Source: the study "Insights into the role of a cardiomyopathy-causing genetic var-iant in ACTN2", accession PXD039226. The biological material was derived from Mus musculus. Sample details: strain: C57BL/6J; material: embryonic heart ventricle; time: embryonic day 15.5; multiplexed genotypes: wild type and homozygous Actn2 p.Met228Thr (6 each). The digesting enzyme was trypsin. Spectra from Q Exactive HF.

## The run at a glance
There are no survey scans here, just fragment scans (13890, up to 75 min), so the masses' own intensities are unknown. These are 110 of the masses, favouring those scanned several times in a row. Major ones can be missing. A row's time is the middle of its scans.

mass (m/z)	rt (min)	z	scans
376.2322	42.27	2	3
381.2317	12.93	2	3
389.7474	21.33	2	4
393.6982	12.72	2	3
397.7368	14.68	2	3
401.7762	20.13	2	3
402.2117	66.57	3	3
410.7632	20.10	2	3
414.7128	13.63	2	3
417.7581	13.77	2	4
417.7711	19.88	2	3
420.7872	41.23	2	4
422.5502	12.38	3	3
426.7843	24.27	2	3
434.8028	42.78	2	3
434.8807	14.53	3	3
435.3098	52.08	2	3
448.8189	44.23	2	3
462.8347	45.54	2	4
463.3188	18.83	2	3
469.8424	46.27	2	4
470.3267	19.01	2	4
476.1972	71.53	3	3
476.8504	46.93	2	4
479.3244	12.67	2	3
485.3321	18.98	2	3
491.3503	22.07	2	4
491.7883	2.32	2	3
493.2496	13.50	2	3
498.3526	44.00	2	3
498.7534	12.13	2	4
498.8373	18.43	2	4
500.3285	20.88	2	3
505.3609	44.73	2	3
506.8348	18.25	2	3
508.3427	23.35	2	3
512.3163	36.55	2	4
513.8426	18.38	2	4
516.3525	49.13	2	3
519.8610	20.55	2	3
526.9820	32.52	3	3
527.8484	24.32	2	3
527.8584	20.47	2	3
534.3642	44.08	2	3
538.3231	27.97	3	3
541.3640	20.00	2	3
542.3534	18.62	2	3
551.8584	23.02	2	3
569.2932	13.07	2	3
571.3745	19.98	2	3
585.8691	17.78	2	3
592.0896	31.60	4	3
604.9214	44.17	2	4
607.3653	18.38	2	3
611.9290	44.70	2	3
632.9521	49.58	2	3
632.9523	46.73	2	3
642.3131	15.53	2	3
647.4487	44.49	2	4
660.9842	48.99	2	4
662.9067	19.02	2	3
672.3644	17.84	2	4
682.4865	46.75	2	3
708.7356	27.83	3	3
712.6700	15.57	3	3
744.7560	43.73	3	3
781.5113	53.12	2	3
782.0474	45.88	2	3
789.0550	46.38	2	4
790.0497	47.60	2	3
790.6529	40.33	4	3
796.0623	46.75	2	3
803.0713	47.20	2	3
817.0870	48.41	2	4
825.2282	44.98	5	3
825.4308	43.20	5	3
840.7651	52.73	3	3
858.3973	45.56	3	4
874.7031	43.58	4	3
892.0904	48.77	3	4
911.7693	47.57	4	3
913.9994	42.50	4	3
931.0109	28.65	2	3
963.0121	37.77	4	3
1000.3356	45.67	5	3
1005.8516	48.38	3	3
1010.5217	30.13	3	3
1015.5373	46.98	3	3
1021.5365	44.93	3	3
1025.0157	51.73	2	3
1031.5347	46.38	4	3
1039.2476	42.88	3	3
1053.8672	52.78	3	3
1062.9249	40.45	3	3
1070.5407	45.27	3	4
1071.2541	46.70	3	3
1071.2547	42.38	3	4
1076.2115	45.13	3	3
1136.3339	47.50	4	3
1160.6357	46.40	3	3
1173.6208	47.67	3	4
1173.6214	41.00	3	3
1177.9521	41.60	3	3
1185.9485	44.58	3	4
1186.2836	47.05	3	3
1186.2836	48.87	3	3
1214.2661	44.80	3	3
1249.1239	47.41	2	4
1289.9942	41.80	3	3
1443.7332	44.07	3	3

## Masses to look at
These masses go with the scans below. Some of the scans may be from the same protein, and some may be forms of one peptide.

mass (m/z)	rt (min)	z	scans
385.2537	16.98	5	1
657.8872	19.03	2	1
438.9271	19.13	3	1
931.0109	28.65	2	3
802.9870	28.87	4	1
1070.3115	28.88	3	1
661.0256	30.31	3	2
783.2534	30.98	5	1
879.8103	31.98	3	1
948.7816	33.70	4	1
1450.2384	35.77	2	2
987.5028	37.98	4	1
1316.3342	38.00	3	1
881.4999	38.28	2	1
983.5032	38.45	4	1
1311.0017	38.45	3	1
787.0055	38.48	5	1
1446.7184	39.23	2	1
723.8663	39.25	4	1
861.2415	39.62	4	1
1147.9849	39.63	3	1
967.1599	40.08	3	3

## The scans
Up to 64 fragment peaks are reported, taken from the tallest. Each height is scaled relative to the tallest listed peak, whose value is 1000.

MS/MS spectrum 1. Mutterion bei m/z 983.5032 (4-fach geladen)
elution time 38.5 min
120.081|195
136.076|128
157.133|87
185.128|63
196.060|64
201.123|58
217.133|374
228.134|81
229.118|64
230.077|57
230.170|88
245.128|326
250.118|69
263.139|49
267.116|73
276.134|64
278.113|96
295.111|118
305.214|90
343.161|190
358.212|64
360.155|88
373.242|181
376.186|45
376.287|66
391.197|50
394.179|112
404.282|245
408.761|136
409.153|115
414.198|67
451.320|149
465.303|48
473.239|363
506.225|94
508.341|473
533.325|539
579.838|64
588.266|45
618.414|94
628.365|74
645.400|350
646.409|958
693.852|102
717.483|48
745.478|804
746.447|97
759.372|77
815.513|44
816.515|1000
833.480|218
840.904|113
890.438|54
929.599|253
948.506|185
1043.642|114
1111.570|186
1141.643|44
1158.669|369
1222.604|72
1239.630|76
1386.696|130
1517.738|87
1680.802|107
Fragment annotation:
* 451.320 = y1+ +K(tmtpro)
* 508.341 = y2+ +G
* 645.400 = y3+ +H
* 746.447 = y4+ +T
* 833.480 = y5+ +S
* 948.506 = y6+ +D
* 1111.570 = y7+ +Y
* 1239.630 = y8+ +Q
* 1386.696 = y9+ +F
* 693.852 = y9++
* 1517.738 = y10+ +M
* 759.372 = y10++
* 1680.802 = y11+ +Y
* 840.904 = y11++
* 890.438 = y12++ +V
* 404.282 = b1+ +(tmtpro)-V
* 533.325 = b2+ +E
* 646.409 = b3+ +I
* 745.478 = b4+ +V
* 816.515 = b5+ +A
* 929.599 = b6+ +I
* 1043.642 = b7+ +N
* 1158.669 = b8+ +D
* 1222.604 = y8-NH3+
* 1141.643 = b8-NH3+
* 376.287 = a1+
* 618.414 = a3+
* 717.483 = a4+
* 157.133 = internal AI-CO
* 185.128 = internal AI
* 201.123 = internal ID-CO
* 217.133 = internal PF-CO
* 228.134 = internal IN
* 229.118 = internal ID
* 230.077 = internal ND
* 245.128 = internal PF
* 250.118 = internal NY-CO
* 263.139 = internal VY
* 267.116 = internal YM-CO
* 276.134 = internal FQ
* 278.113 = internal NY
* 295.111 = internal YM
* 343.161 = internal IND
* 358.212 = internal PFI
* 360.155 = internal DPF
* 376.186 = internal FID
* 391.197 = internal LNY
* 394.179 = internal YMV
* 409.153 = internal NYM
* 414.198 = internal AIND
* 473.239 = internal DPFI
* 506.225 = internal DLNY
* 120.081 = immonium F
* 136.076 = immonium Y
* 305.214 = cleaved tag
Peptide candidates:
* (tmtpro)-VEIVAINDPFIDLNYMVYMFQYDSTHGK(tmtpro) - secure, 99%
From: Glyceraldehyde-3-phosphate dehydrogenase (Gapdh, P16858)

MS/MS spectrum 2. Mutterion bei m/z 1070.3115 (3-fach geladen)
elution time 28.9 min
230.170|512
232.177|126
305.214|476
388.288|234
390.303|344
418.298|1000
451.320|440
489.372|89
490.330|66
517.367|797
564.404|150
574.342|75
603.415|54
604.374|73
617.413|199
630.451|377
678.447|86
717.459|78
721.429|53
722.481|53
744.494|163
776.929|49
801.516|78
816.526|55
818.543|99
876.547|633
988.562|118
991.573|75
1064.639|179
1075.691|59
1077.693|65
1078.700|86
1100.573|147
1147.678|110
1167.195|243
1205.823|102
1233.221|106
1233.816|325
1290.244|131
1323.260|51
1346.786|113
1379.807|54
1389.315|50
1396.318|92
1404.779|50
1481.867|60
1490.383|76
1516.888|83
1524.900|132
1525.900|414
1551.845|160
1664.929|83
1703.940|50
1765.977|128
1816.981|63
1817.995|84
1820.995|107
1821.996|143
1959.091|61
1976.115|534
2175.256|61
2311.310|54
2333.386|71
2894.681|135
Fragment annotation:
* 451.320 = y1+ +K(tmtpro)
* 564.404 = y2+ +I
* 678.447 = y3+ +N
* 876.547 = y5+ +PT
* 991.573 = y6+ +D
* 1147.678 = y7+ +R
* 574.342 = y7++
* 1404.779 = y9+ +QE
* 1551.845 = y10+ +F
* 1664.929 = y11+ +I
* 1765.977 = y12+ +T
* 1976.115 = y14+ +PI
* 988.562 = y14++
* 1233.221 = y16++ +GK(tmtpro)
* 1290.244 = y17++ +N
* 1346.786 = y18++ +I
* 1396.318 = y19++ +V
* 418.298 = b1+ +(tmtpro)-L
* 517.367 = b2+ +V
* 630.451 = b3+ +I
* 744.494 = b4+ +N
* 801.516 = b5+ +G
* 1233.816 = b6+ +K(tmtpro)
* 617.413 = b6++
* 722.481 = b8++ +PI
* 2333.386 = b15+
* 1167.195 = b15++
* 1323.260 = b18++ +PTN
* 1379.807 = b19++ +I
* 1959.091 = y14-NH3+
* 390.303 = a1+
* 489.372 = a2+
* 1205.823 = a6+
* 1064.639 = p-NH3+++
* 490.330 = internal GK(tmtpro)
* 604.374 = internal NGK(tmtpro)
* 717.459 = internal INGK(tmtpro)
* 305.214 = cleaved tag
Peptide candidates:
* (tmtpro)-LVINGK(tmtpro)PITIFQERDPTNIK(tmtpro) - secure, 99%
From: Glyceraldehyde-3-phosphate dehydrogenase (Gapdh, P16858)

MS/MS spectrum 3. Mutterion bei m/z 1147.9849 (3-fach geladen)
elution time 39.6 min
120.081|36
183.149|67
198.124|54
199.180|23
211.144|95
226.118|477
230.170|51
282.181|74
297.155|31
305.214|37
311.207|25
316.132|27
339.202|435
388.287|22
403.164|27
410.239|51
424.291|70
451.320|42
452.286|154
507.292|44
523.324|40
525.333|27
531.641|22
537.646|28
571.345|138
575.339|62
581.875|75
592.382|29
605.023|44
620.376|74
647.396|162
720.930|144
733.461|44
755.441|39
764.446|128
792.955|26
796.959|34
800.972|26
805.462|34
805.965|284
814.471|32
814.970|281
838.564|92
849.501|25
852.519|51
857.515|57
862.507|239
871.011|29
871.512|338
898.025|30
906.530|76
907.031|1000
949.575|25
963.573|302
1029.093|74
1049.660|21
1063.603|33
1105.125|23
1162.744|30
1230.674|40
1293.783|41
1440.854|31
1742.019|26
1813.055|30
Fragment annotation:
* 571.345 = y5+
* 852.519 = y8+ +PLA
* 838.564 = b2+ +(tmtpro)-TK(tmtpro)
* 1049.660 = b4+ +PN
* 525.333 = b4++
* 1162.744 = b5+ +L
* 581.875 = b5++
* 1293.783 = b6+ +M
* 647.396 = b6++
* 1440.854 = b7+ +F
* 720.930 = b7++
* 764.446 = b8++ +S
* 814.970 = b9++ +T
* 1742.019 = b10+ +L
* 871.512 = b10++
* 1813.055 = b11+ +A
* 907.031 = b11++
* 963.573 = b12++ +I
* 1029.093 = b13++ +M
* 755.441 = b8-H2O++
* 805.965 = b9-H2O++
* 862.507 = b10-H2O++
* 898.025 = b11-H2O++
* 1063.603 = b14-H2O++
* 1230.674 = b17-NH3++
* 183.149 = internal LP-CO
* 198.124 = internal PQ-CO
* 211.144 = internal LP
* 226.118 = internal PQ
* 282.181 = internal PLA
* 297.155 = internal APQ
* 339.202 = internal PQL
* 410.239 = internal LAPQ
* 452.286 = internal PQLI
* 507.292 = internal PLAPQ
* 620.376 = internal PLAPQL
* 120.081 = immonium F
* 305.214 = cleaved tag
Peptide candidates:
* (tmtpro)-TK(tmtpro)PNLMFSTLAIMSTMTLPLAPQLIT - secure, 99%
From: NADH-ubiquinone oxidoreductase chain 2 (mt-Nd2, P03893)

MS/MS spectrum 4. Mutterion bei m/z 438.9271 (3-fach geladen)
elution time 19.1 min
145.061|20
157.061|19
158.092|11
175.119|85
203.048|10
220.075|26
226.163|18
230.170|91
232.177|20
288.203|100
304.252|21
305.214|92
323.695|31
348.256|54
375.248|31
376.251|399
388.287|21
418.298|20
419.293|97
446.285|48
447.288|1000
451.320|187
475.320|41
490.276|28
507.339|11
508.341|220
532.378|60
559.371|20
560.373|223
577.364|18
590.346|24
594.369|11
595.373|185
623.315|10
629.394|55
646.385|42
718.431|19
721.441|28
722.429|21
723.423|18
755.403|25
Fragment annotation:
* 451.320 = y1+ +K(tmtpro)
* 226.163 = y1++
* 508.341 = y2+ +G
* 595.373 = y3+ +S
* 755.403 = y4+ +C(cam)
* 376.251 = b1+ +(tmtpro)-A
* 447.288 = b2+ +A
* 560.373 = b3+ +I
* 577.364 = y3-H2O+
* 348.256 = a1+
* 419.293 = a2+
* 532.378 = a3+
* 145.061 = internal SG
* 305.214 = cleaved tag
Peptide candidates:
* (tmtpro)-AAIC(cam)SGK(tmtpro) - secure, 99%
From: Glyceraldehyde-3-phosphate dehydrogenase (Gapdh, P16858)

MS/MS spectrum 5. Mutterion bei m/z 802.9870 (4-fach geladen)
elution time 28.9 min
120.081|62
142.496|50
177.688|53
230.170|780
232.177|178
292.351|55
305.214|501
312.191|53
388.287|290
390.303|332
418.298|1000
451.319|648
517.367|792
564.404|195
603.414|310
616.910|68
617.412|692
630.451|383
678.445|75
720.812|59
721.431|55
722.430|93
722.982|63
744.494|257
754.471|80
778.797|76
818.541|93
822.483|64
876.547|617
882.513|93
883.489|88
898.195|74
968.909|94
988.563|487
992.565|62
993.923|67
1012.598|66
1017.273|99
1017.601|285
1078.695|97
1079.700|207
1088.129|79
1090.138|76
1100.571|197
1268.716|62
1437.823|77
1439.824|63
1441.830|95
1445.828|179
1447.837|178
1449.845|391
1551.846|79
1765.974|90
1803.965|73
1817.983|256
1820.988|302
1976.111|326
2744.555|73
Same neutral mass as scan 2, in a different charge state and at about the same time. The peaks in common include scan 2's y1+, y2+, y3+, y5+, y10+, y12+, y14+ and y14++.
Fragment annotation:
* 451.319 = y1+ +K(tmtpro)
* 564.404 = y2+ +I
* 678.445 = y3+ +N
* 876.547 = y5+ +PT
* 1551.846 = y10+
* 1765.974 = y12+ +TI
* 883.489 = y12++
* 1976.111 = y14+ +PI
* 988.563 = y14++
* 822.483 = y16+++ +GK(tmtpro)
* 898.195 = y18+++ +IN
* 418.298 = b1+ +(tmtpro)-L
* 517.367 = b2+ +V
* 630.451 = b3+ +I
* 744.494 = b4+ +N
* 617.412 = b6++ +GK(tmtpro)
* 882.513 = b18+++
* 390.303 = a1+
* 312.191 = internal PIT
* 120.081 = immonium F
* 305.214 = cleaved tag
Peptide candidates:
* (tmtpro)-LVINGK(tmtpro)PITIFQERDPTNIK(tmtpro) - secure, 99%
From: Glyceraldehyde-3-phosphate dehydrogenase (Gapdh, P16858)

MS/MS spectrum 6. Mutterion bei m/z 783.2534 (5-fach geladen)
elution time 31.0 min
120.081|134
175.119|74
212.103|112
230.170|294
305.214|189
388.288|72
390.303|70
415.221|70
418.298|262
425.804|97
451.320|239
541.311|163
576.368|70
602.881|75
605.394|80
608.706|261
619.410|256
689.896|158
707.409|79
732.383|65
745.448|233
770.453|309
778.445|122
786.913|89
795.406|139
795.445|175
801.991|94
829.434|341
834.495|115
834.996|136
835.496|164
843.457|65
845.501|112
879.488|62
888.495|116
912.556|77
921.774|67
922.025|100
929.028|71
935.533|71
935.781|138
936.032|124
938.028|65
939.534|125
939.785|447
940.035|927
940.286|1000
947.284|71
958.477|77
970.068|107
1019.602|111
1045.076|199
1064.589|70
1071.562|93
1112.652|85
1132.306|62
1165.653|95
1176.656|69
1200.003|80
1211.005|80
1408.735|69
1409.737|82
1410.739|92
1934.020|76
Fragment annotation:
* 451.320 = y1+ +K(tmtpro)
* 619.410 = y3+ +PA
* 912.556 = y10++
* 608.706 = y10+++
* 970.068 = y11++ +D
* 1019.602 = y12++ +V
* 1112.652 = y14++ +SV
* 845.501 = y17+++ +PNV
* 1165.653 = y26+++
* 418.298 = b1+ +(tmtpro)-L
* 576.368 = b3+ +TG
* 707.409 = b4+ +M
* 778.445 = b5+ +A
* 541.311 = b7++ +FR
* 689.896 = b10++ +VPT
* 795.445 = b12++ +PN
* 888.495 = b14++ +VS
* 938.028 = b15++ +V
* 1045.076 = b17++ +VD
* 1064.589 = b7-NH3+
* 879.488 = b14-H2O++
* 929.028 = b15-H2O++
* 390.303 = a1+
* 120.081 = immonium F
* 305.214 = cleaved tag
Peptide candidates:
* (tmtpro)-LTGMAFRVPTPNVSVVDLTC(cam)RLEK(tmtpro)PAK(tmtpro) - secure, 99%
From: Glyceraldehyde-3-phosphate dehydrogenase (Gapdh, P16858)

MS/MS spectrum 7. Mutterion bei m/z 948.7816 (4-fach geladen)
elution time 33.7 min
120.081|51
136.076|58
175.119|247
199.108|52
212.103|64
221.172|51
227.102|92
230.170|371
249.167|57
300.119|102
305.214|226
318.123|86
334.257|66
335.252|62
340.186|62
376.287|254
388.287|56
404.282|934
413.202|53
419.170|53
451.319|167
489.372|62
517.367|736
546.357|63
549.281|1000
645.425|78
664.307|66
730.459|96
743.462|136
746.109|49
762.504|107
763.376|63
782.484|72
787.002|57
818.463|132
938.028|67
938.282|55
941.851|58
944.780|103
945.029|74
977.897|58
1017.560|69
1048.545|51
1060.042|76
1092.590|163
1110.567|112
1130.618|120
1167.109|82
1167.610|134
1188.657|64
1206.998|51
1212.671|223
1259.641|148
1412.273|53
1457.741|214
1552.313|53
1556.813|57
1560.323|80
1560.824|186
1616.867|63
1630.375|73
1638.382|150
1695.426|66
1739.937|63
Fragment annotation:
* 175.119 = y1+ +R
* 549.281 = y4+ +LTC(cam)
* 664.307 = y5+ +D
* 763.376 = y6+ +V
* 1048.545 = y9+ +VSV
* 1259.641 = y11+ +PN
* 1457.741 = y13+ +PT
* 1556.813 = y14+ +V
* 1060.042 = y19++
* 1110.567 = y20++ +T
* 1167.109 = y21++ +L
* 1638.382 = y27++
* 1092.590 = y27+++
* 404.282 = b1+ +(tmtpro)-V
* 517.367 = b2+ +I
* 743.462 = b4+ +PE
* 730.459 = b8++
* 787.002 = b9++ +L
* 746.109 = b15+++
* 318.123 = y2-NH3+
* 419.170 = y3-NH3+
* 376.287 = a1+
* 489.372 = a2+
* 199.108 = internal PT
* 212.103 = internal PN
* 227.102 = internal PE
* 340.186 = internal IPE
* 120.081 = immonium F
* 305.214 = cleaved tag
* 1167.610 = y21++ isotope
Peptide candidates:
* (tmtpro)-VIPELNGK(tmtpro)LTGMAFRVPTPNVSVVDLTC(cam)R - secure, 99%
From: Glyceraldehyde-3-phosphate dehydrogenase (Gapdh, P16858)

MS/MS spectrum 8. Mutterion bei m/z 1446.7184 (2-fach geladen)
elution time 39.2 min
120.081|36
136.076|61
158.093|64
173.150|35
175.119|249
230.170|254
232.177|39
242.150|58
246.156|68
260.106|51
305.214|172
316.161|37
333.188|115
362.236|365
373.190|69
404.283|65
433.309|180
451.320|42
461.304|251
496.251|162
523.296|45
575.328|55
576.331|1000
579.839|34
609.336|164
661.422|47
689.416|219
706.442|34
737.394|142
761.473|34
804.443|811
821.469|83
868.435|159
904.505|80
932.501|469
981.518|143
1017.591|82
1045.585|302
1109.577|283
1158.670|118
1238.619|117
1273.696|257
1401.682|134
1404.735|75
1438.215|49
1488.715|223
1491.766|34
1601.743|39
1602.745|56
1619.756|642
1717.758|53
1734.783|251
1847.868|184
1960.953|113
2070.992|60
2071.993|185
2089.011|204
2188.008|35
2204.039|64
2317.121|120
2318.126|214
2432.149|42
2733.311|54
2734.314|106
Fragment annotation:
* 175.119 = y1+ +R
* 246.156 = y2+ +A
* 333.188 = y3+ +S
* 496.251 = y4+ +Y
* 609.336 = y5+ +L
* 737.394 = y6+ +Q
* 868.435 = y7+ +M
* 981.518 = y8+ +L
* 1109.577 = y9+ +Q
* 1238.619 = y10+ +E
* 1401.682 = y11+ +Y
* 1488.715 = y12+ +S
* 1619.756 = y13+ +M
* 1734.783 = y14+ +D
* 1847.868 = y15+ +L
* 1960.953 = y16+ +L
* 2089.011 = y17+ +Q
* 2204.039 = y18+ +D
* 2317.121 = y19+ +L
* 2432.149 = y20+ +D
* 362.236 = b1+ +(tmtpro)-G
* 461.304 = b2+ +V
* 576.331 = b3+ +D
* 689.416 = b4+ +L
* 804.443 = b5+ +D
* 932.501 = b6+ +Q
* 1045.585 = b7+ +L
* 1158.670 = b8+ +L
* 1273.696 = b9+ +D
* 1404.735 = b10+ +M
* 1491.766 = b11+ +S
* 158.093 = y1-NH3+
* 316.161 = y3-NH3+
* 1601.743 = y13-H2O+
* 1717.758 = y14-NH3+
* 2070.992 = y17-H2O+
* 2071.993 = y17-NH3+
* 433.309 = a2+
* 661.422 = a4+
* 904.505 = a6+
* 1017.591 = a7+
* 1438.215 = p-NH3++
* 242.150 = internal QL
* 260.106 = internal MQ
* 373.190 = internal QLM
* 136.076 = immonium Y
* 305.214 = cleaved tag
* 1602.745 = y13-H2O+ isotope
* 2318.126 = y19+ isotope
Peptide candidates:
* (tmtpro)-GVDLDQLLDMSYEQLMQLYSAR - secure, 99%
From: Small ribosomal subunit protein uS19 (Rps15, P62843)

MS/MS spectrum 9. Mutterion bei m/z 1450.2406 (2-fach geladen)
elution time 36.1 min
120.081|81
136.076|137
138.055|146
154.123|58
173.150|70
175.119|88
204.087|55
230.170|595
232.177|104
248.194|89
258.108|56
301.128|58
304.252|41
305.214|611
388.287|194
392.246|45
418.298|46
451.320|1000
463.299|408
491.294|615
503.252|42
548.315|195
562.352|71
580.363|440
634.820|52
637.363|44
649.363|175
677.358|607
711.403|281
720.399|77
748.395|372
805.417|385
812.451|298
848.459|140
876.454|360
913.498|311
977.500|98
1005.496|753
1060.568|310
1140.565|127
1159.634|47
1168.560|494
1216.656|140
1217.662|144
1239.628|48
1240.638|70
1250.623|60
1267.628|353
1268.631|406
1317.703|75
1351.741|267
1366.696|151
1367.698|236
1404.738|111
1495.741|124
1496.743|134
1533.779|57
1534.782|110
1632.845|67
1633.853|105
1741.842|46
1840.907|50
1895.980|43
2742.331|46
Fragment annotation:
* 451.320 = y1+ +K(tmtpro)
* 580.363 = y2+ +E
* 711.403 = y3+ +M
* 812.451 = y4+ +T
* 913.498 = y5+ +T
* 1060.568 = y6+ +F
* 1159.634 = y7+ +V
* 1216.656 = y8+ +G
* 1317.703 = y9+ +T
* 1404.738 = y10+ +S
* 1533.779 = y11+ +E
* 1632.845 = y12+ +V
* 491.294 = b1+ +(tmtpro)-W
* 548.315 = b2+ +G
* 677.358 = b3+ +E
* 748.395 = b4+ +A
* 805.417 = b5+ +G
* 876.454 = b6+ +A
* 1005.496 = b7+ +E
* 1168.560 = b8+ +Y
* 1267.628 = b9+ +V
* 1366.696 = b10+ +V
* 1495.741 = b11+ +E
* 562.352 = y2-H2O+
* 463.299 = a1+
* 649.363 = a3+
* 720.399 = a4+
* 848.459 = a6+
* 977.500 = a7+
* 1140.565 = a8+
* 1239.628 = a9+
* 258.108 = internal GEA
* 120.081 = immonium F
* 136.076 = immonium Y
* 305.214 = cleaved tag
* 1217.662 = y8+ isotope
* 1240.638 = a9+ isotope
* 1268.631 = b9+ isotope
* 1367.698 = b10+ isotope
* 1496.743 = b11+ isotope
* 1633.853 = y12+ isotope
Peptide candidates:
* (tmtpro)-WGEAGAEYVVESTGVFTTMEK(tmtpro) - secure, 99%
From: Glyceraldehyde-3-phosphate dehydrogenase (Gapdh, P16858)

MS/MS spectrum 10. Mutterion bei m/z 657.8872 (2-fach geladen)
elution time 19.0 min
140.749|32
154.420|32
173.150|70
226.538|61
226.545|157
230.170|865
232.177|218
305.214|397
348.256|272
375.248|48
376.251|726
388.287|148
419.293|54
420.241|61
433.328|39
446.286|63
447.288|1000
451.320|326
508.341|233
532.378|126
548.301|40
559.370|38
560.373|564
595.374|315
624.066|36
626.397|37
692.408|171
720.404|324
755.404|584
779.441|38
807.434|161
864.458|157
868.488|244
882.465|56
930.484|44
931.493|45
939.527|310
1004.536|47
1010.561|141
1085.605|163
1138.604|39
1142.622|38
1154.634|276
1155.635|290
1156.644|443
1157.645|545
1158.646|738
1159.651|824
The same neutral mass as scan 4, at another charge and at about the same time. Recurring here: scan 4's b1+, b2+, b3+, y1+, y2+, y3+ and y4+.
Fragment annotation:
* 451.320 = y1+ +K(tmtpro)
* 508.341 = y2+ +G
* 595.374 = y3+ +S
* 755.404 = y4+ +C(cam)
* 868.488 = y5+ +I
* 939.527 = y6+ +A
* 376.251 = b1+ +(tmtpro)-A
* 447.288 = b2+ +A
* 560.373 = b3+ +I
* 720.404 = b4+ +C(cam)
* 807.434 = b5+ +S
* 864.458 = b6+ +G
* 348.256 = a1+
* 419.293 = a2+
* 532.378 = a3+
* 692.408 = a4+
* 779.441 = a5+
* 305.214 = cleaved tag
Peptide candidates:
* (tmtpro)-AAIC(cam)SGK(tmtpro) - secure, 99%
From: Glyceraldehyde-3-phosphate dehydrogenase (Gapdh, P16858)

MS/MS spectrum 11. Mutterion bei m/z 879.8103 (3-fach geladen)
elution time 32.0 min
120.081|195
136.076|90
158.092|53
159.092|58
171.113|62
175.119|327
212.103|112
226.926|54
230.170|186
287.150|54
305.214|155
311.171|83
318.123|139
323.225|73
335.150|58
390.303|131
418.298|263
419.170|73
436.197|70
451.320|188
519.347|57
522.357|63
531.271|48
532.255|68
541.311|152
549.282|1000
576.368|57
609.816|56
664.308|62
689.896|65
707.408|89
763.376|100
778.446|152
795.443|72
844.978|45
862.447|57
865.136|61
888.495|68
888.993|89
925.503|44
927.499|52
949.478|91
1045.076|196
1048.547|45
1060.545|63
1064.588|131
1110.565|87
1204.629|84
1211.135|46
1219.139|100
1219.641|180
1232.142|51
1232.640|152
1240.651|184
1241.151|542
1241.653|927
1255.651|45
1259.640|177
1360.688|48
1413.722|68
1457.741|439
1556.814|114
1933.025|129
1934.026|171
Compared with scan 7, the neutral mass is about 1154.69 Da lighter. Shared peaks include that scan's y4+, y5+, y6+, y9+, y11+, y13+, y14+ and y20++.
Fragment annotation:
* 175.119 = y1+ +R
* 335.150 = y2+ +C(cam)
* 436.197 = y3+ +T
* 549.282 = y4+ +L
* 664.308 = y5+ +D
* 763.376 = y6+ +V
* 862.447 = y7+ +V
* 949.478 = y8+ +S
* 1048.547 = y9+ +V
* 1259.640 = y11+ +PN
* 1360.688 = y12+ +T
* 1457.741 = y13+ +P
* 1556.814 = y14+ +V
* 1110.565 = y20++
* 418.298 = b1+ +(tmtpro)-L
* 519.347 = b2+ +T
* 576.368 = b3+ +G
* 707.408 = b4+ +M
* 778.446 = b5+ +A
* 541.311 = b7++ +FR
* 689.896 = b10++ +VPT
* 795.443 = b12++ +PN
* 844.978 = b13++ +V
* 888.495 = b14++ +S
* 1045.076 = b17++ +VVD
* 158.092 = y1-NH3+
* 318.123 = y2-NH3+
* 419.170 = y3-NH3+
* 531.271 = y4-H2O+
* 532.255 = y4-NH3+
* 1064.588 = b7-NH3+
* 390.303 = a1+
* 212.103 = internal PN
* 311.171 = internal PNV
* 120.081 = immonium F
* 305.214 = cleaved tag
* 888.993 = b14++ isotope
Peptide candidates:
* (tmtpro)-LTGMAFRVPTPNVSVVDLTC(cam)R - secure, 99%
From: Glyceraldehyde-3-phosphate dehydrogenase (Gapdh, P16858) (or a close relative)

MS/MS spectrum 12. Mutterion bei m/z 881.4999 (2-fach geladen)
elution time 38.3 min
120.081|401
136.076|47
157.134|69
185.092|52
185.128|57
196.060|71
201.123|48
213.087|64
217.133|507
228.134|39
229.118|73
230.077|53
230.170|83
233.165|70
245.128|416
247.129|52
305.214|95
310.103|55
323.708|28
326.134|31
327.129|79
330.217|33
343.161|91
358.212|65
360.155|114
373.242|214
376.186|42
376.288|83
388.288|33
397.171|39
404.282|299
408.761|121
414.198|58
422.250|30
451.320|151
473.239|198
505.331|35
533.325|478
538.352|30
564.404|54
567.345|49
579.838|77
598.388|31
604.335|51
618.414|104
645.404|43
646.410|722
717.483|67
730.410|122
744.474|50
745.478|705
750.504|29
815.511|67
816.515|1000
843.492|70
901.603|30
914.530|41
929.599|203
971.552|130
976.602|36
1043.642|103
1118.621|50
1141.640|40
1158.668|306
Against scan 1, this peptide measures about 2169.00 Da lighter. Shared peaks include scan 1's b1+, b2+, b3+, b4+, b5+, b6+, b7+ and b8+.
Fragment annotation:
* 247.129 = y2+ +DL
* 604.335 = y5+ +PFI
* 404.282 = b1+ +(tmtpro)-V
* 533.325 = b2+ +E
* 646.410 = b3+ +I
* 745.478 = b4+ +V
* 816.515 = b5+ +A
* 929.599 = b6+ +I
* 1043.642 = b7+ +N
* 1158.668 = b8+ +D
* 229.118 = y2-H2O+
* 1141.640 = b8-NH3+
* 376.288 = a1+
* 505.331 = a2+
* 618.414 = a3+
* 717.483 = a4+
* 901.603 = a6+
* 157.134 = internal AI-CO
* 185.092 = internal DP-CO
* 185.128 = internal AI
* 213.087 = internal DP
* 217.133 = internal PF-CO
* 228.134 = internal IN
* 230.077 = internal ND
* 245.128 = internal PF
* 327.129 = internal NDP
* 343.161 = internal IND
* 358.212 = internal PFI
* 360.155 = internal DPF
* 376.186 = internal FID
* 414.198 = internal AIND
* 473.239 = internal DPFI
* 120.081 = immonium F
* 305.214 = cleaved tag
Peptide candidates:
* (tmtpro)-VEIVAINDPFIDL - secure, 99%
From: Glyceraldehyde-3-phosphate dehydrogenase (Gapdh, P16858)

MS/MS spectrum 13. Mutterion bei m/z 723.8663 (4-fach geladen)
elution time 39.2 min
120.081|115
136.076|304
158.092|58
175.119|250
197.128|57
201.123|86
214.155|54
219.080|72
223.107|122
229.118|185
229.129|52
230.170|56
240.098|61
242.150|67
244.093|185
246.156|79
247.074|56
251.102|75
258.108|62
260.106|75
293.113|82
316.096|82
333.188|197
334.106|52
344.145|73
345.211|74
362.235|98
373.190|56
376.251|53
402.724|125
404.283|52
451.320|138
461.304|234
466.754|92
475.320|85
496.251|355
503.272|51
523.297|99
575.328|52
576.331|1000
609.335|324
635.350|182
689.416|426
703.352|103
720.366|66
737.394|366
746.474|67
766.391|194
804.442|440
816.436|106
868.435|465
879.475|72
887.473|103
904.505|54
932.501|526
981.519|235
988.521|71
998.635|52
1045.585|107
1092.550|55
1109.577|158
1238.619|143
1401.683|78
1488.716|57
Same neutral mass as scan 8, in a different charge state and at about the same time. The peaks in common include that scan's y5+, y6+, y7+, y8+, y9+, y10+, y11+ and y12+.
Fragment annotation:
* 175.119 = y1+ +R
* 246.156 = y2+ +A
* 333.188 = y3+ +S
* 496.251 = y4+ +Y
* 609.335 = y5+ +L
* 737.394 = y6+ +Q
* 868.435 = y7+ +M
* 981.519 = y8+ +L
* 1109.577 = y9+ +Q
* 1238.619 = y10+ +E
* 1401.683 = y11+ +Y
* 1488.716 = y12+ +S
* 362.235 = b1+ +(tmtpro)-G
* 461.304 = b2+ +V
* 576.331 = b3+ +D
* 689.416 = b4+ +L
* 804.442 = b5+ +D
* 932.501 = b6+ +Q
* 1045.585 = b7+ +L
* 158.092 = y1-NH3+
* 229.129 = y2-NH3+
* 720.366 = y6-NH3+
* 1092.550 = y9-NH3+
* 904.505 = a6+
* 201.123 = internal DL-CO
* 214.155 = internal QL-CO
* 219.080 = internal MS
* 223.107 = internal SY-CO
* 229.118 = internal DL
* 240.098 = internal EQ-H2O
* 242.150 = internal QL
* 244.093 = internal DQ
* 247.074 = internal DM
* 251.102 = internal SY
* 258.108 = internal EQ
* 260.106 = internal MQ
* 293.113 = internal YE
* 316.096 = internal DMS-H2O
* 334.106 = internal DMS
* 344.145 = internal DLD
* 373.190 = internal QLM
* 136.076 = immonium Y
Peptide candidates:
* (tmtpro)-GVDLDQLLDMSYEQLMQLYSAR - secure, 99%
From: Small ribosomal subunit protein uS19 (Rps15, P62843)

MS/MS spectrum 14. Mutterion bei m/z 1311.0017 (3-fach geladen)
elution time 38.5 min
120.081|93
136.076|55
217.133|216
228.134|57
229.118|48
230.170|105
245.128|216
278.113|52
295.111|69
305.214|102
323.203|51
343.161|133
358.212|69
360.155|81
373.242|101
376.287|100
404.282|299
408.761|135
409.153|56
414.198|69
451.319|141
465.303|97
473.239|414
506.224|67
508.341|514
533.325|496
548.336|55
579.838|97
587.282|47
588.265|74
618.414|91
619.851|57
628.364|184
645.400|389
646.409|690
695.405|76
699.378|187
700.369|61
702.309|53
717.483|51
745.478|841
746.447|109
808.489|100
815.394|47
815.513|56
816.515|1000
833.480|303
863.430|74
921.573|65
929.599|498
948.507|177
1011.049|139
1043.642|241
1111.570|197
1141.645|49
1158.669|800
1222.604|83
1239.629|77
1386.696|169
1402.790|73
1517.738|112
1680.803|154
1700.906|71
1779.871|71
Same neutral mass as scan 1, in a different charge state and at about the same time. Recurring here: scan 1's y4+, y5+, y6+, y7+, y8+, y9+, y10+ and y11+.
Fragment annotation:
* 451.319 = y1+ +K(tmtpro)
* 508.341 = y2+ +G
* 645.400 = y3+ +H
* 323.203 = y3++
* 746.447 = y4+ +T
* 833.480 = y5+ +S
* 948.507 = y6+ +D
* 1111.570 = y7+ +Y
* 1239.629 = y8+ +Q
* 1386.696 = y9+ +F
* 1517.738 = y10+ +M
* 1680.803 = y11+ +Y
* 1779.871 = y12+ +V
* 404.282 = b1+ +(tmtpro)-V
* 533.325 = b2+ +E
* 646.409 = b3+ +I
* 745.478 = b4+ +V
* 816.515 = b5+ +A
* 929.599 = b6+ +I
* 1043.642 = b7+ +N
* 1158.669 = b8+ +D
* 1402.790 = b10+ +PF
* 1222.604 = y8-NH3+
* 1141.645 = b8-NH3+
* 376.287 = a1+
* 618.414 = a3+
* 717.483 = a4+
* 217.133 = internal PF-CO
* 228.134 = internal IN
* 229.118 = internal ID
* 245.128 = internal PF
* 278.113 = internal NY
* 295.111 = internal YM
* 343.161 = internal IND
* 358.212 = internal PFI
* 360.155 = internal DPF
* 409.153 = internal NYM
* 414.198 = internal AIND
* 473.239 = internal DPFI
* 506.224 = internal DLNY
* 700.369 = internal PFIDLN
* 120.081 = immonium F
* 136.076 = immonium Y
* 305.214 = cleaved tag
Peptide candidates:
* (tmtpro)-VEIVAINDPFIDLNYMVYMFQYDSTHGK(tmtpro) - secure, 99%
From: Glyceraldehyde-3-phosphate dehydrogenase (Gapdh, P16858)

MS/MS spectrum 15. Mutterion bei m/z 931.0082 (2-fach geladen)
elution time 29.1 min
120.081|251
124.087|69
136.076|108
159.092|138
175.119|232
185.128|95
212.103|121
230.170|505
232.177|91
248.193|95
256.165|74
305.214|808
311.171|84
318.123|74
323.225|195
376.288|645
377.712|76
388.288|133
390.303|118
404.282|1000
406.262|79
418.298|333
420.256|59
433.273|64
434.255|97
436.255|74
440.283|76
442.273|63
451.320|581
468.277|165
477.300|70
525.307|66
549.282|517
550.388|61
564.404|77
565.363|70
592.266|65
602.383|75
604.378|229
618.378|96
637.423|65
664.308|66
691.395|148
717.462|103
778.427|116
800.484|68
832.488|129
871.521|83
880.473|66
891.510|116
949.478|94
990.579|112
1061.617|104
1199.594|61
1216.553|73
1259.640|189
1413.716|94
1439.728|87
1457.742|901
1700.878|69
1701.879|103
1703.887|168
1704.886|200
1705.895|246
Against scan 11, this peptide measures about 776.41 Da lighter. Recurring here: that scan's y1+, y4+, y5+, y8+, y11+ and y13+.
Fragment annotation:
* 175.119 = y1+ +R
* 549.282 = y4+ +LTC(cam)
* 664.308 = y5+ +D
* 949.478 = y8+ +SVV
* 1259.640 = y11+ +PNV
* 1457.742 = y13+ +PT
* 404.282 = b1+ +(tmtpro)-V
* 602.383 = b3+ +PT
* 318.123 = y2-NH3+
* 1439.728 = y13-H2O+
* 376.288 = a1+
* 311.171 = internal PNV
* 305.214 = cleaved tag
Peptide candidates:
* (tmtpro)-VPTPNVSVVDLTC(cam)R - probable, 90%
From: Glyceraldehyde-3-phosphate dehydrogenase (Gapdh, P16858) (or a close relative)

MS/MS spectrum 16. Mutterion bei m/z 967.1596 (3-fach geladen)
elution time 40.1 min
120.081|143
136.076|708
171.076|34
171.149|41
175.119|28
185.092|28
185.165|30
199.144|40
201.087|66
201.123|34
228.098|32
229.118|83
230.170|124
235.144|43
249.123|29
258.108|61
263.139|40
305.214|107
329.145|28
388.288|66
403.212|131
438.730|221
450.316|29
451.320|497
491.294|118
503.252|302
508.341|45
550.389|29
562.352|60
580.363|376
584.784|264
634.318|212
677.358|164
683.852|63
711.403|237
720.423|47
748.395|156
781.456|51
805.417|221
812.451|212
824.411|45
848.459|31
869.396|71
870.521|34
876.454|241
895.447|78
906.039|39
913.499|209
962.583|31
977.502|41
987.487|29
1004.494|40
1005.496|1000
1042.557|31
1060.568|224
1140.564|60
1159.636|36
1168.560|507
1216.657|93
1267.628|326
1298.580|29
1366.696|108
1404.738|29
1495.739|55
Same neutral mass as scan 9, in a different charge state, but 4 min later. The peaks in common include scan 9's y2+, y3+, y4+, y5+, y6+, y7+, y8+ and y10+.
Fragment annotation:
* 451.320 = y1+ +K(tmtpro)
* 580.363 = y2+ +E
* 711.403 = y3+ +M
* 812.451 = y4+ +T
* 913.499 = y5+ +T
* 1060.568 = y6+ +F
* 1159.636 = y7+ +V
* 1216.657 = y8+ +G
* 1404.738 = y10+ +ST
* 491.294 = b1+ +(tmtpro)-W
* 677.358 = b3+ +GE
* 748.395 = b4+ +A
* 805.417 = b5+ +G
* 876.454 = b6+ +A
* 1005.496 = b7+ +E
* 1168.560 = b8+ +Y
* 1267.628 = b9+ +V
* 1366.696 = b10+ +V
* 1495.739 = b11+ +E
* 562.352 = y2-H2O+
* 1042.557 = y6-H2O+
* 987.487 = b7-H2O+
* 848.459 = a6+
* 977.502 = a7+
* 1140.564 = a8+
* 171.149 = internal VV-CO
* 199.144 = internal VV
* 201.087 = internal EA
* 201.123 = internal VE-CO
* 229.118 = internal VE
* 235.144 = internal YV-CO
* 249.123 = internal FT
* 258.108 = internal GEA
* 263.139 = internal YV
* 329.145 = internal EAGA
* 120.081 = immonium F
* 136.076 = immonium Y
* 305.214 = cleaved tag
Peptide candidates:
* (tmtpro)-WGEAGAEYVVESTGVFTTMEK(tmtpro) - secure, 99%
From: Glyceraldehyde-3-phosphate dehydrogenase (Gapdh, P16858)

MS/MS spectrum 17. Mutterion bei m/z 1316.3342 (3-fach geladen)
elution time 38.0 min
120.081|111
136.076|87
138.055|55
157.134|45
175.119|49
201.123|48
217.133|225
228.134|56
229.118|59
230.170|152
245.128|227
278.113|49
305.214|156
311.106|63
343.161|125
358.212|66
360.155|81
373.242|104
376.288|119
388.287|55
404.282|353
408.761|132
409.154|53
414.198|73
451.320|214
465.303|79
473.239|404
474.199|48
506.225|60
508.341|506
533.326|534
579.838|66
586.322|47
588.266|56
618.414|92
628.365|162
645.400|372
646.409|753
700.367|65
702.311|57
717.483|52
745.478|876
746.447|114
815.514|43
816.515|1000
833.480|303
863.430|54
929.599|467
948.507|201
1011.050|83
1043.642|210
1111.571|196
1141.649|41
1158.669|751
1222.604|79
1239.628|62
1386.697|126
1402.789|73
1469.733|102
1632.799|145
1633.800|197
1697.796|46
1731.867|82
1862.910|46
Against scan 1, this peptide measures about 16.00 Da heavier. The peaks in common include that scan's y2+, y3+, y4+, y5+, y6+, y7+, y8+ and y9+.
Fragment annotation:
* 451.320 = y1+ +K(tmtpro)
* 508.341 = y2+ +G
* 645.400 = y3+ +H
* 746.447 = y4+ +T
* 833.480 = y5+ +S
* 948.507 = y6+ +D
* 1111.571 = y7+ +Y
* 1239.628 = y8+ +Q
* 1386.697 = y9+ +F
* 404.282 = b1+ +(tmtpro)-V
* 533.326 = b2+ +E
* 646.409 = b3+ +I
* 745.478 = b4+ +V
* 816.515 = b5+ +A
* 929.599 = b6+ +I
* 1043.642 = b7+ +N
* 1158.669 = b8+ +D
* 1402.789 = b10+ +PF
* 1222.604 = y8-NH3+
* 1862.910 = y13-CH4SO+
* 1141.649 = b8-NH3+
* 376.288 = a1+
* 618.414 = a3+
* 717.483 = a4+
* 201.123 = internal ID-CO
* 217.133 = internal PF-CO
* 228.134 = internal IN
* 229.118 = internal ID
* 245.128 = internal PF
* 278.113 = internal NY
* 311.106 = internal YM(ox)
* 343.161 = internal IND
* 358.212 = internal PFI
* 360.155 = internal DPF
* 414.198 = internal AIND
* 473.239 = internal DPFI
* 474.199 = internal NDPF
* 506.225 = internal DLNY
* 586.322 = internal PFIDL
* 700.367 = internal PFIDLN
* 120.081 = immonium F
* 136.076 = immonium Y
* 305.214 = cleaved tag
Peptide candidates:
* (tmtpro)-VEIVAINDPFIDLNYM(ox)VYMFQYDSTHGK(tmtpro) - uncertain, 55%
* (tmtpro)-VEIVAINDPFIDLNYMVYM(ox)FQYDSTHGK(tmtpro) - uncertain, 45%
From: Glyceraldehyde-3-phosphate dehydrogenase (Gapdh, P16858)

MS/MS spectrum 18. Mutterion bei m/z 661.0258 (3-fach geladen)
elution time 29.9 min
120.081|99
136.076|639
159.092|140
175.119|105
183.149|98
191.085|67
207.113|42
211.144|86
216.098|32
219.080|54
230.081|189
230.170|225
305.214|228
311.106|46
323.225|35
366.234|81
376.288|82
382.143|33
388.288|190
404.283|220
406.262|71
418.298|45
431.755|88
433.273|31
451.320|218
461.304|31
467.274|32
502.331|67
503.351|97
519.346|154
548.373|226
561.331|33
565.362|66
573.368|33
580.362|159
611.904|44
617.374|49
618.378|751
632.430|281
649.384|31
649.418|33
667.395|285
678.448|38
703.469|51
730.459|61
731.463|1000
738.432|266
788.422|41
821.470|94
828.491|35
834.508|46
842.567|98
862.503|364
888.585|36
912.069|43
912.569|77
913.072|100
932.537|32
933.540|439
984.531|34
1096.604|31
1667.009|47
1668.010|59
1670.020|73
Fragment annotation:
* 580.362 = y2+ +K(tmtpro)E
* 667.395 = y3+ +S
* 738.432 = y4+ +A
* 404.283 = b1+ +(tmtpro)-V
* 503.351 = b2+ +V
* 618.378 = b3+ +D
* 731.463 = b4+ +L
* 862.503 = b5+ +M
* 933.540 = b6+ +A
* 1096.604 = b7+ +Y
* 649.384 = y3-H2O+
* 821.470 = y5-CH4SO+
* 984.531 = y6-CH4SO+
* 376.288 = a1+
* 703.469 = a4+
* 834.508 = a5+
* 191.085 = internal M(ox)A-CO
* 219.080 = internal M(ox)A
* 311.106 = internal YM(ox)
* 382.143 = internal AYM(ox)
* 136.076 = immonium Y
* 305.214 = cleaved tag
Peptide candidates:
* (tmtpro)-VVDLMAYM(ox)ASK(tmtpro)E - secure, 99%
From: Glyceraldehyde-3-phosphate dehydrogenase (Gapdh, P16858)

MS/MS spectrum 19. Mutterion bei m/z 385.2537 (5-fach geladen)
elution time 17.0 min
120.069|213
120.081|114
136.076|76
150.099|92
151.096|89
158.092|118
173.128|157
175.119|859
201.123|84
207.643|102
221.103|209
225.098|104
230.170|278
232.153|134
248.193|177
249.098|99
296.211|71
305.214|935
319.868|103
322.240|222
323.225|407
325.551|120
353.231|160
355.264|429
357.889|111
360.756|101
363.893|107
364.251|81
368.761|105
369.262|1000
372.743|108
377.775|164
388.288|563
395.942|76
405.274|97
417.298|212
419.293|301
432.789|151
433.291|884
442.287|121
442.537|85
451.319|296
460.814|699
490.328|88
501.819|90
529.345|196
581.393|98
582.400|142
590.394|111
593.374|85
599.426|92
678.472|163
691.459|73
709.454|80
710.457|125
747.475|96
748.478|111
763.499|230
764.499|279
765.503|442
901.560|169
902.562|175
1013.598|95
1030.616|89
Fragment annotation:
* 175.119 = y1+ +R
* 360.756 = y3++ +LK(tmtpro)
* 417.298 = y4++ +L
* 460.814 = y5++ +S
* 529.345 = y6++ +H
* 353.231 = y6+++
* 593.374 = y7++ +Q
* 369.262 = b1++ +(tmtpro)-K(tmtpro)
* 433.291 = b2++ +Q
* 501.819 = b3++ +H
* 363.893 = b4+++ +S
* 158.092 = y1-NH3+
* 590.394 = y2-NH3+
* 305.214 = cleaved tag
Peptide candidates:
* (tmtpro)-K(tmtpro)QHSLLK(tmtpro)R - secure, 99%
From: Small ribosomal subunit protein uS19 (Rps15, P62843)

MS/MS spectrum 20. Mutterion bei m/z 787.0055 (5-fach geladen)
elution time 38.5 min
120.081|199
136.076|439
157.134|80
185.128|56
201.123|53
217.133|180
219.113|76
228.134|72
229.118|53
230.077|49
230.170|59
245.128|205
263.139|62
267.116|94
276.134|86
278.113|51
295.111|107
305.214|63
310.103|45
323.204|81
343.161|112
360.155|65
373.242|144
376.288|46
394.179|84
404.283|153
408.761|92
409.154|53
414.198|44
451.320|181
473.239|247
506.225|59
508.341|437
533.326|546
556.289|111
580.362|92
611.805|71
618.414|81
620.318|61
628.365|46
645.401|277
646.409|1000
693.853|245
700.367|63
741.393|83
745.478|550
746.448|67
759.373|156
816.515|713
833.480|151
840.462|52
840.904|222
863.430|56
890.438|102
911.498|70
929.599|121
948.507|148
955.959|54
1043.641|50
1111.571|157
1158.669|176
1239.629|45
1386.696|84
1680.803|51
The same neutral mass as scan 1, at another charge and at about the same time. The peaks in common include that scan's y7+, y8+, y9+, y9++, y10++, y11+, y11++ and y12++.
Fragment annotation:
* 451.320 = y1+ +K(tmtpro)
* 508.341 = y2+ +G
* 645.401 = y3+ +H
* 323.204 = y3++
* 746.448 = y4+ +T
* 833.480 = y5+ +S
* 948.507 = y6+ +D
* 1111.571 = y7+ +Y
* 556.289 = y7++
* 1239.629 = y8+ +Q
* 620.318 = y8++
* 1386.696 = y9+ +F
* 693.853 = y9++
* 759.373 = y10++ +M
* 1680.803 = y11+ +Y
* 840.904 = y11++
* 890.438 = y12++ +V
* 955.959 = y13++ +M
* 404.283 = b1+ +(tmtpro)-V
* 533.326 = b2+ +E
* 646.409 = b3+ +I
* 745.478 = b4+ +V
* 816.515 = b5+ +A
* 929.599 = b6+ +I
* 1043.641 = b7+ +N
* 1158.669 = b8+ +D
* 611.805 = y8-NH3++
* 376.288 = a1+
* 618.414 = a3+
* 157.134 = internal AI-CO
* 185.128 = internal AI
* 201.123 = internal ID-CO
* 217.133 = internal PF-CO
* 228.134 = internal IN
* 229.118 = internal ID
* 230.077 = internal ND
* 245.128 = internal PF
* 263.139 = internal VY
* 267.116 = internal YM-CO
* 276.134 = internal FQ
* 278.113 = internal NY
* 295.111 = internal YM
* 343.161 = internal IND
* 360.155 = internal DPF
* 394.179 = internal YMV
* 409.154 = internal NYM
* 414.198 = internal AIND
* 473.239 = internal DPFI
* 506.225 = internal DLNY
* 700.367 = internal PFIDLN
* 120.081 = immonium F
* 136.076 = immonium Y
* 305.214 = cleaved tag
Peptide candidates:
* (tmtpro)-VEIVAINDPFIDLNYMVYMFQYDSTHGK(tmtpro) - secure, 99%
From: Glyceraldehyde-3-phosphate dehydrogenase (Gapdh, P16858)

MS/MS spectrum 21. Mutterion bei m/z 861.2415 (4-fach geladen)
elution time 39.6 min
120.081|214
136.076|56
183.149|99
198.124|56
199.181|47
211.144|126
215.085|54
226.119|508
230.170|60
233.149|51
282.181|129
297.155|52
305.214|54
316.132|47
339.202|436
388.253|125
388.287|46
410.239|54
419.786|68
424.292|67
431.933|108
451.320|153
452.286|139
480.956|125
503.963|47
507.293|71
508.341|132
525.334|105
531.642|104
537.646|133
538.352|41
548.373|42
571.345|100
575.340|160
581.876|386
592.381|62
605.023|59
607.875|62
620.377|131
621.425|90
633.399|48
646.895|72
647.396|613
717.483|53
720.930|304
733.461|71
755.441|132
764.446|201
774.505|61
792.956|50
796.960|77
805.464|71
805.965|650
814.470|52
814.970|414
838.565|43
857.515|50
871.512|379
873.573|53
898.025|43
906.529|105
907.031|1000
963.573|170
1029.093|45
Same neutral mass as scan 3, at another charge and at about the same time. The peaks in common include that scan's b7++, b8++, b9++, b10++, b11++, b12++, b13++ and y5+.
Fragment annotation:
* 233.149 = y2+ +IT
* 571.345 = y5+ +PQL
* 838.565 = b2+ +(tmtpro)-TK(tmtpro)
* 419.786 = b2++
* 525.334 = b4++ +PN
* 581.876 = b5++ +L
* 647.396 = b6++ +M
* 720.930 = b7++ +F
* 764.446 = b8++ +S
* 814.970 = b9++ +T
* 871.512 = b10++ +L
* 907.031 = b11++ +A
* 963.573 = b12++ +I
* 1029.093 = b13++ +M
* 755.441 = b8-H2O++
* 805.965 = b9-H2O++
* 898.025 = b11-H2O++
* 183.149 = internal LP-CO
* 198.124 = internal PQ-CO
* 211.144 = internal LP
* 226.119 = internal PQ
* 282.181 = internal PLA
* 297.155 = internal APQ
* 339.202 = internal PQL
* 410.239 = internal LAPQ
* 452.286 = internal PQLI
* 507.293 = internal PLAPQ
* 620.377 = internal PLAPQL
* 120.081 = immonium F
* 305.214 = cleaved tag
Peptide candidates:
* (tmtpro)-TK(tmtpro)PNLMFSTLAIMSTMTLPLAPQLIT - secure, 99%
From: NADH-ubiquinone oxidoreductase chain 2 (mt-Nd2, P03893)

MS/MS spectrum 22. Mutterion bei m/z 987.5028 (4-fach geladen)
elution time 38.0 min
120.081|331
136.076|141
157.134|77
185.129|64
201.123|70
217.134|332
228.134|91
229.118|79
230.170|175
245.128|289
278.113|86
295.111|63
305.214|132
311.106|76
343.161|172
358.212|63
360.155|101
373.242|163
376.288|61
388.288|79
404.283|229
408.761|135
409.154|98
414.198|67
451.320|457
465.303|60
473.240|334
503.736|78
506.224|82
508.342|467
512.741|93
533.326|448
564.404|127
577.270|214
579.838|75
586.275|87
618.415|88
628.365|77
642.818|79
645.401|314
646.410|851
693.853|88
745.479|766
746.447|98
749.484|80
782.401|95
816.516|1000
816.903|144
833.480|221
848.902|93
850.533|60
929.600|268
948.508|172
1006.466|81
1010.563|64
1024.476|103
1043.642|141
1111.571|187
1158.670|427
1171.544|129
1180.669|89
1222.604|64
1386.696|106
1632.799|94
Against scan 20, this peptide measures about 15.99 Da heavier. The peaks in common include scan 20's y2+, y3+, y4+, y5+, y6+, y7+, y9+ and y9++. Moved by the same mass, divided by the ion's charge: that scan's y11++ to 848.902.
Fragment annotation:
* 451.320 = y1+ +K(tmtpro)
* 508.342 = y2+ +G
* 645.401 = y3+ +H
* 746.447 = y4+ +T
* 833.480 = y5+ +S
* 948.508 = y6+ +D
* 1111.571 = y7+ +Y
* 1386.696 = y9+ +FQ
* 693.853 = y9++
* 848.902 = y11++ +YM(ox)
* 404.283 = b1+ +(tmtpro)-V
* 533.326 = b2+ +E
* 646.410 = b3+ +I
* 745.479 = b4+ +V
* 816.516 = b5+ +A
* 929.600 = b6+ +I
* 1043.642 = b7+ +N
* 1158.670 = b8+ +D
* 1222.604 = y8-NH3+
* 1632.799 = y11-CH4SO+
* 816.903 = y11-CH4SO++
* 376.288 = a1+
* 618.415 = a3+
* 157.134 = internal AI-CO
* 185.129 = internal AI
* 201.123 = internal ID-CO
* 217.134 = internal PF-CO
* 228.134 = internal IN
* 229.118 = internal ID
* 245.128 = internal PF
* 278.113 = internal NY
* 295.111 = internal YM
* 311.106 = internal YM(ox)
* 343.161 = internal IND
* 358.212 = internal PFI
* 360.155 = internal DPF
* 409.154 = internal NYM
* 414.198 = internal AIND
* 473.240 = internal DPFI
* 506.224 = internal DLNY
* 120.081 = immonium F
* 136.076 = immonium Y
* 305.214 = cleaved tag
Peptide candidates:
* (tmtpro)-VEIVAINDPFIDLNYMVYM(ox)FQYDSTHGK(tmtpro) - probable, 90%
* (tmtpro)-VEIVAINDPFIDLNYM(ox)VYMFQYDSTHGK(tmtpro) - outside chance, 10%
From: Glyceraldehyde-3-phosphate dehydrogenase (Gapdh, P16858)

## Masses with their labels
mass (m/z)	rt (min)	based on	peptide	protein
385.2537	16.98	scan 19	(tmtpro)-K(tmtpro)QHSLLK(tmtpro)R	Rps15
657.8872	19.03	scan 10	(tmtpro)-AAIC(cam)SGK(tmtpro)	Gapdh
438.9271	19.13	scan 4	(tmtpro)-AAIC(cam)SGK(tmtpro)	Gapdh
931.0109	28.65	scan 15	(tmtpro)-VPTPNVSVVDLTC(cam)R	Gapdh (or a close relative)
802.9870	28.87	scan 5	(tmtpro)-LVINGK(tmtpro)PITIFQERDPTNIK(tmtpro)	Gapdh
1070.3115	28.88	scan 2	(tmtpro)-LVINGK(tmtpro)PITIFQERDPTNIK(tmtpro)	Gapdh
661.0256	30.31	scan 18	(tmtpro)-VVDLMAYM(ox)ASK(tmtpro)E	Gapdh
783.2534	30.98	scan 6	(tmtpro)-LTGMAFRVPTPNVSVVDLTC(cam)RLEK(tmtpro)PAK(tmtpro)	Gapdh
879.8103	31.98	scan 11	(tmtpro)-LTGMAFRVPTPNVSVVDLTC(cam)R	Gapdh (or a close relative)
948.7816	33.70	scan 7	(tmtpro)-VIPELNGK(tmtpro)LTGMAFRVPTPNVSVVDLTC(cam)R	Gapdh
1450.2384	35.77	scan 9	(tmtpro)-WGEAGAEYVVESTGVFTTMEK(tmtpro)	Gapdh
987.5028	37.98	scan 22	(tmtpro)-VEIVAINDPFIDLNYMVYM(ox)FQYDSTHGK(tmtpro) (site uncertain)	Gapdh
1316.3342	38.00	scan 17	(tmtpro)-VEIVAINDPFIDLNYM(ox)VYMFQYDSTHGK(tmtpro) (site uncertain)	Gapdh
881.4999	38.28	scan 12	(tmtpro)-VEIVAINDPFIDL	Gapdh
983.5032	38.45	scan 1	(tmtpro)-VEIVAINDPFIDLNYMVYMFQYDSTHGK(tmtpro)	Gapdh
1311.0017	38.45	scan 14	(tmtpro)-VEIVAINDPFIDLNYMVYMFQYDSTHGK(tmtpro)	Gapdh
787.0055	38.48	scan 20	(tmtpro)-VEIVAINDPFIDLNYMVYMFQYDSTHGK(tmtpro)	Gapdh
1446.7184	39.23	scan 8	(tmtpro)-GVDLDQLLDMSYEQLMQLYSAR	Rps15
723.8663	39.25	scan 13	(tmtpro)-GVDLDQLLDMSYEQLMQLYSAR	Rps15
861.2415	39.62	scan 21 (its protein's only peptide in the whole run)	(tmtpro)-TK(tmtpro)PNLMFSTLAIMSTMTLPLAPQLIT	mt-Nd2 (rests on one peptide)
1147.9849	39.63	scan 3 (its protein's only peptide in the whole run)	(tmtpro)-TK(tmtpro)PNLMFSTLAIMSTMTLPLAPQLIT	mt-Nd2 (rests on one peptide)
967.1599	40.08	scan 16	(tmtpro)-WGEAGAEYVVESTGVFTTMEK(tmtpro)	Gapdh

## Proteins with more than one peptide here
- Scans 1, 2, 4, 5, 6, 7, 9, 10, 11, 12, 14, 15, 16, 17, 18, 20 and 22: 10 peptides of Glyceraldehyde-3-phosphate dehydrogenase (Gapdh, P16858). These scans cover residues 19-53, 65-105, 218-252 and 322-333 of its 333 residues. 2 of the peptides could also come from a close relative.
- Scans 8, 13 and 19: 2 peptides of Small ribosomal subunit protein uS19 (Rps15, P62843). These scans cover residues 19-40 and 52-59 of its 145 residues.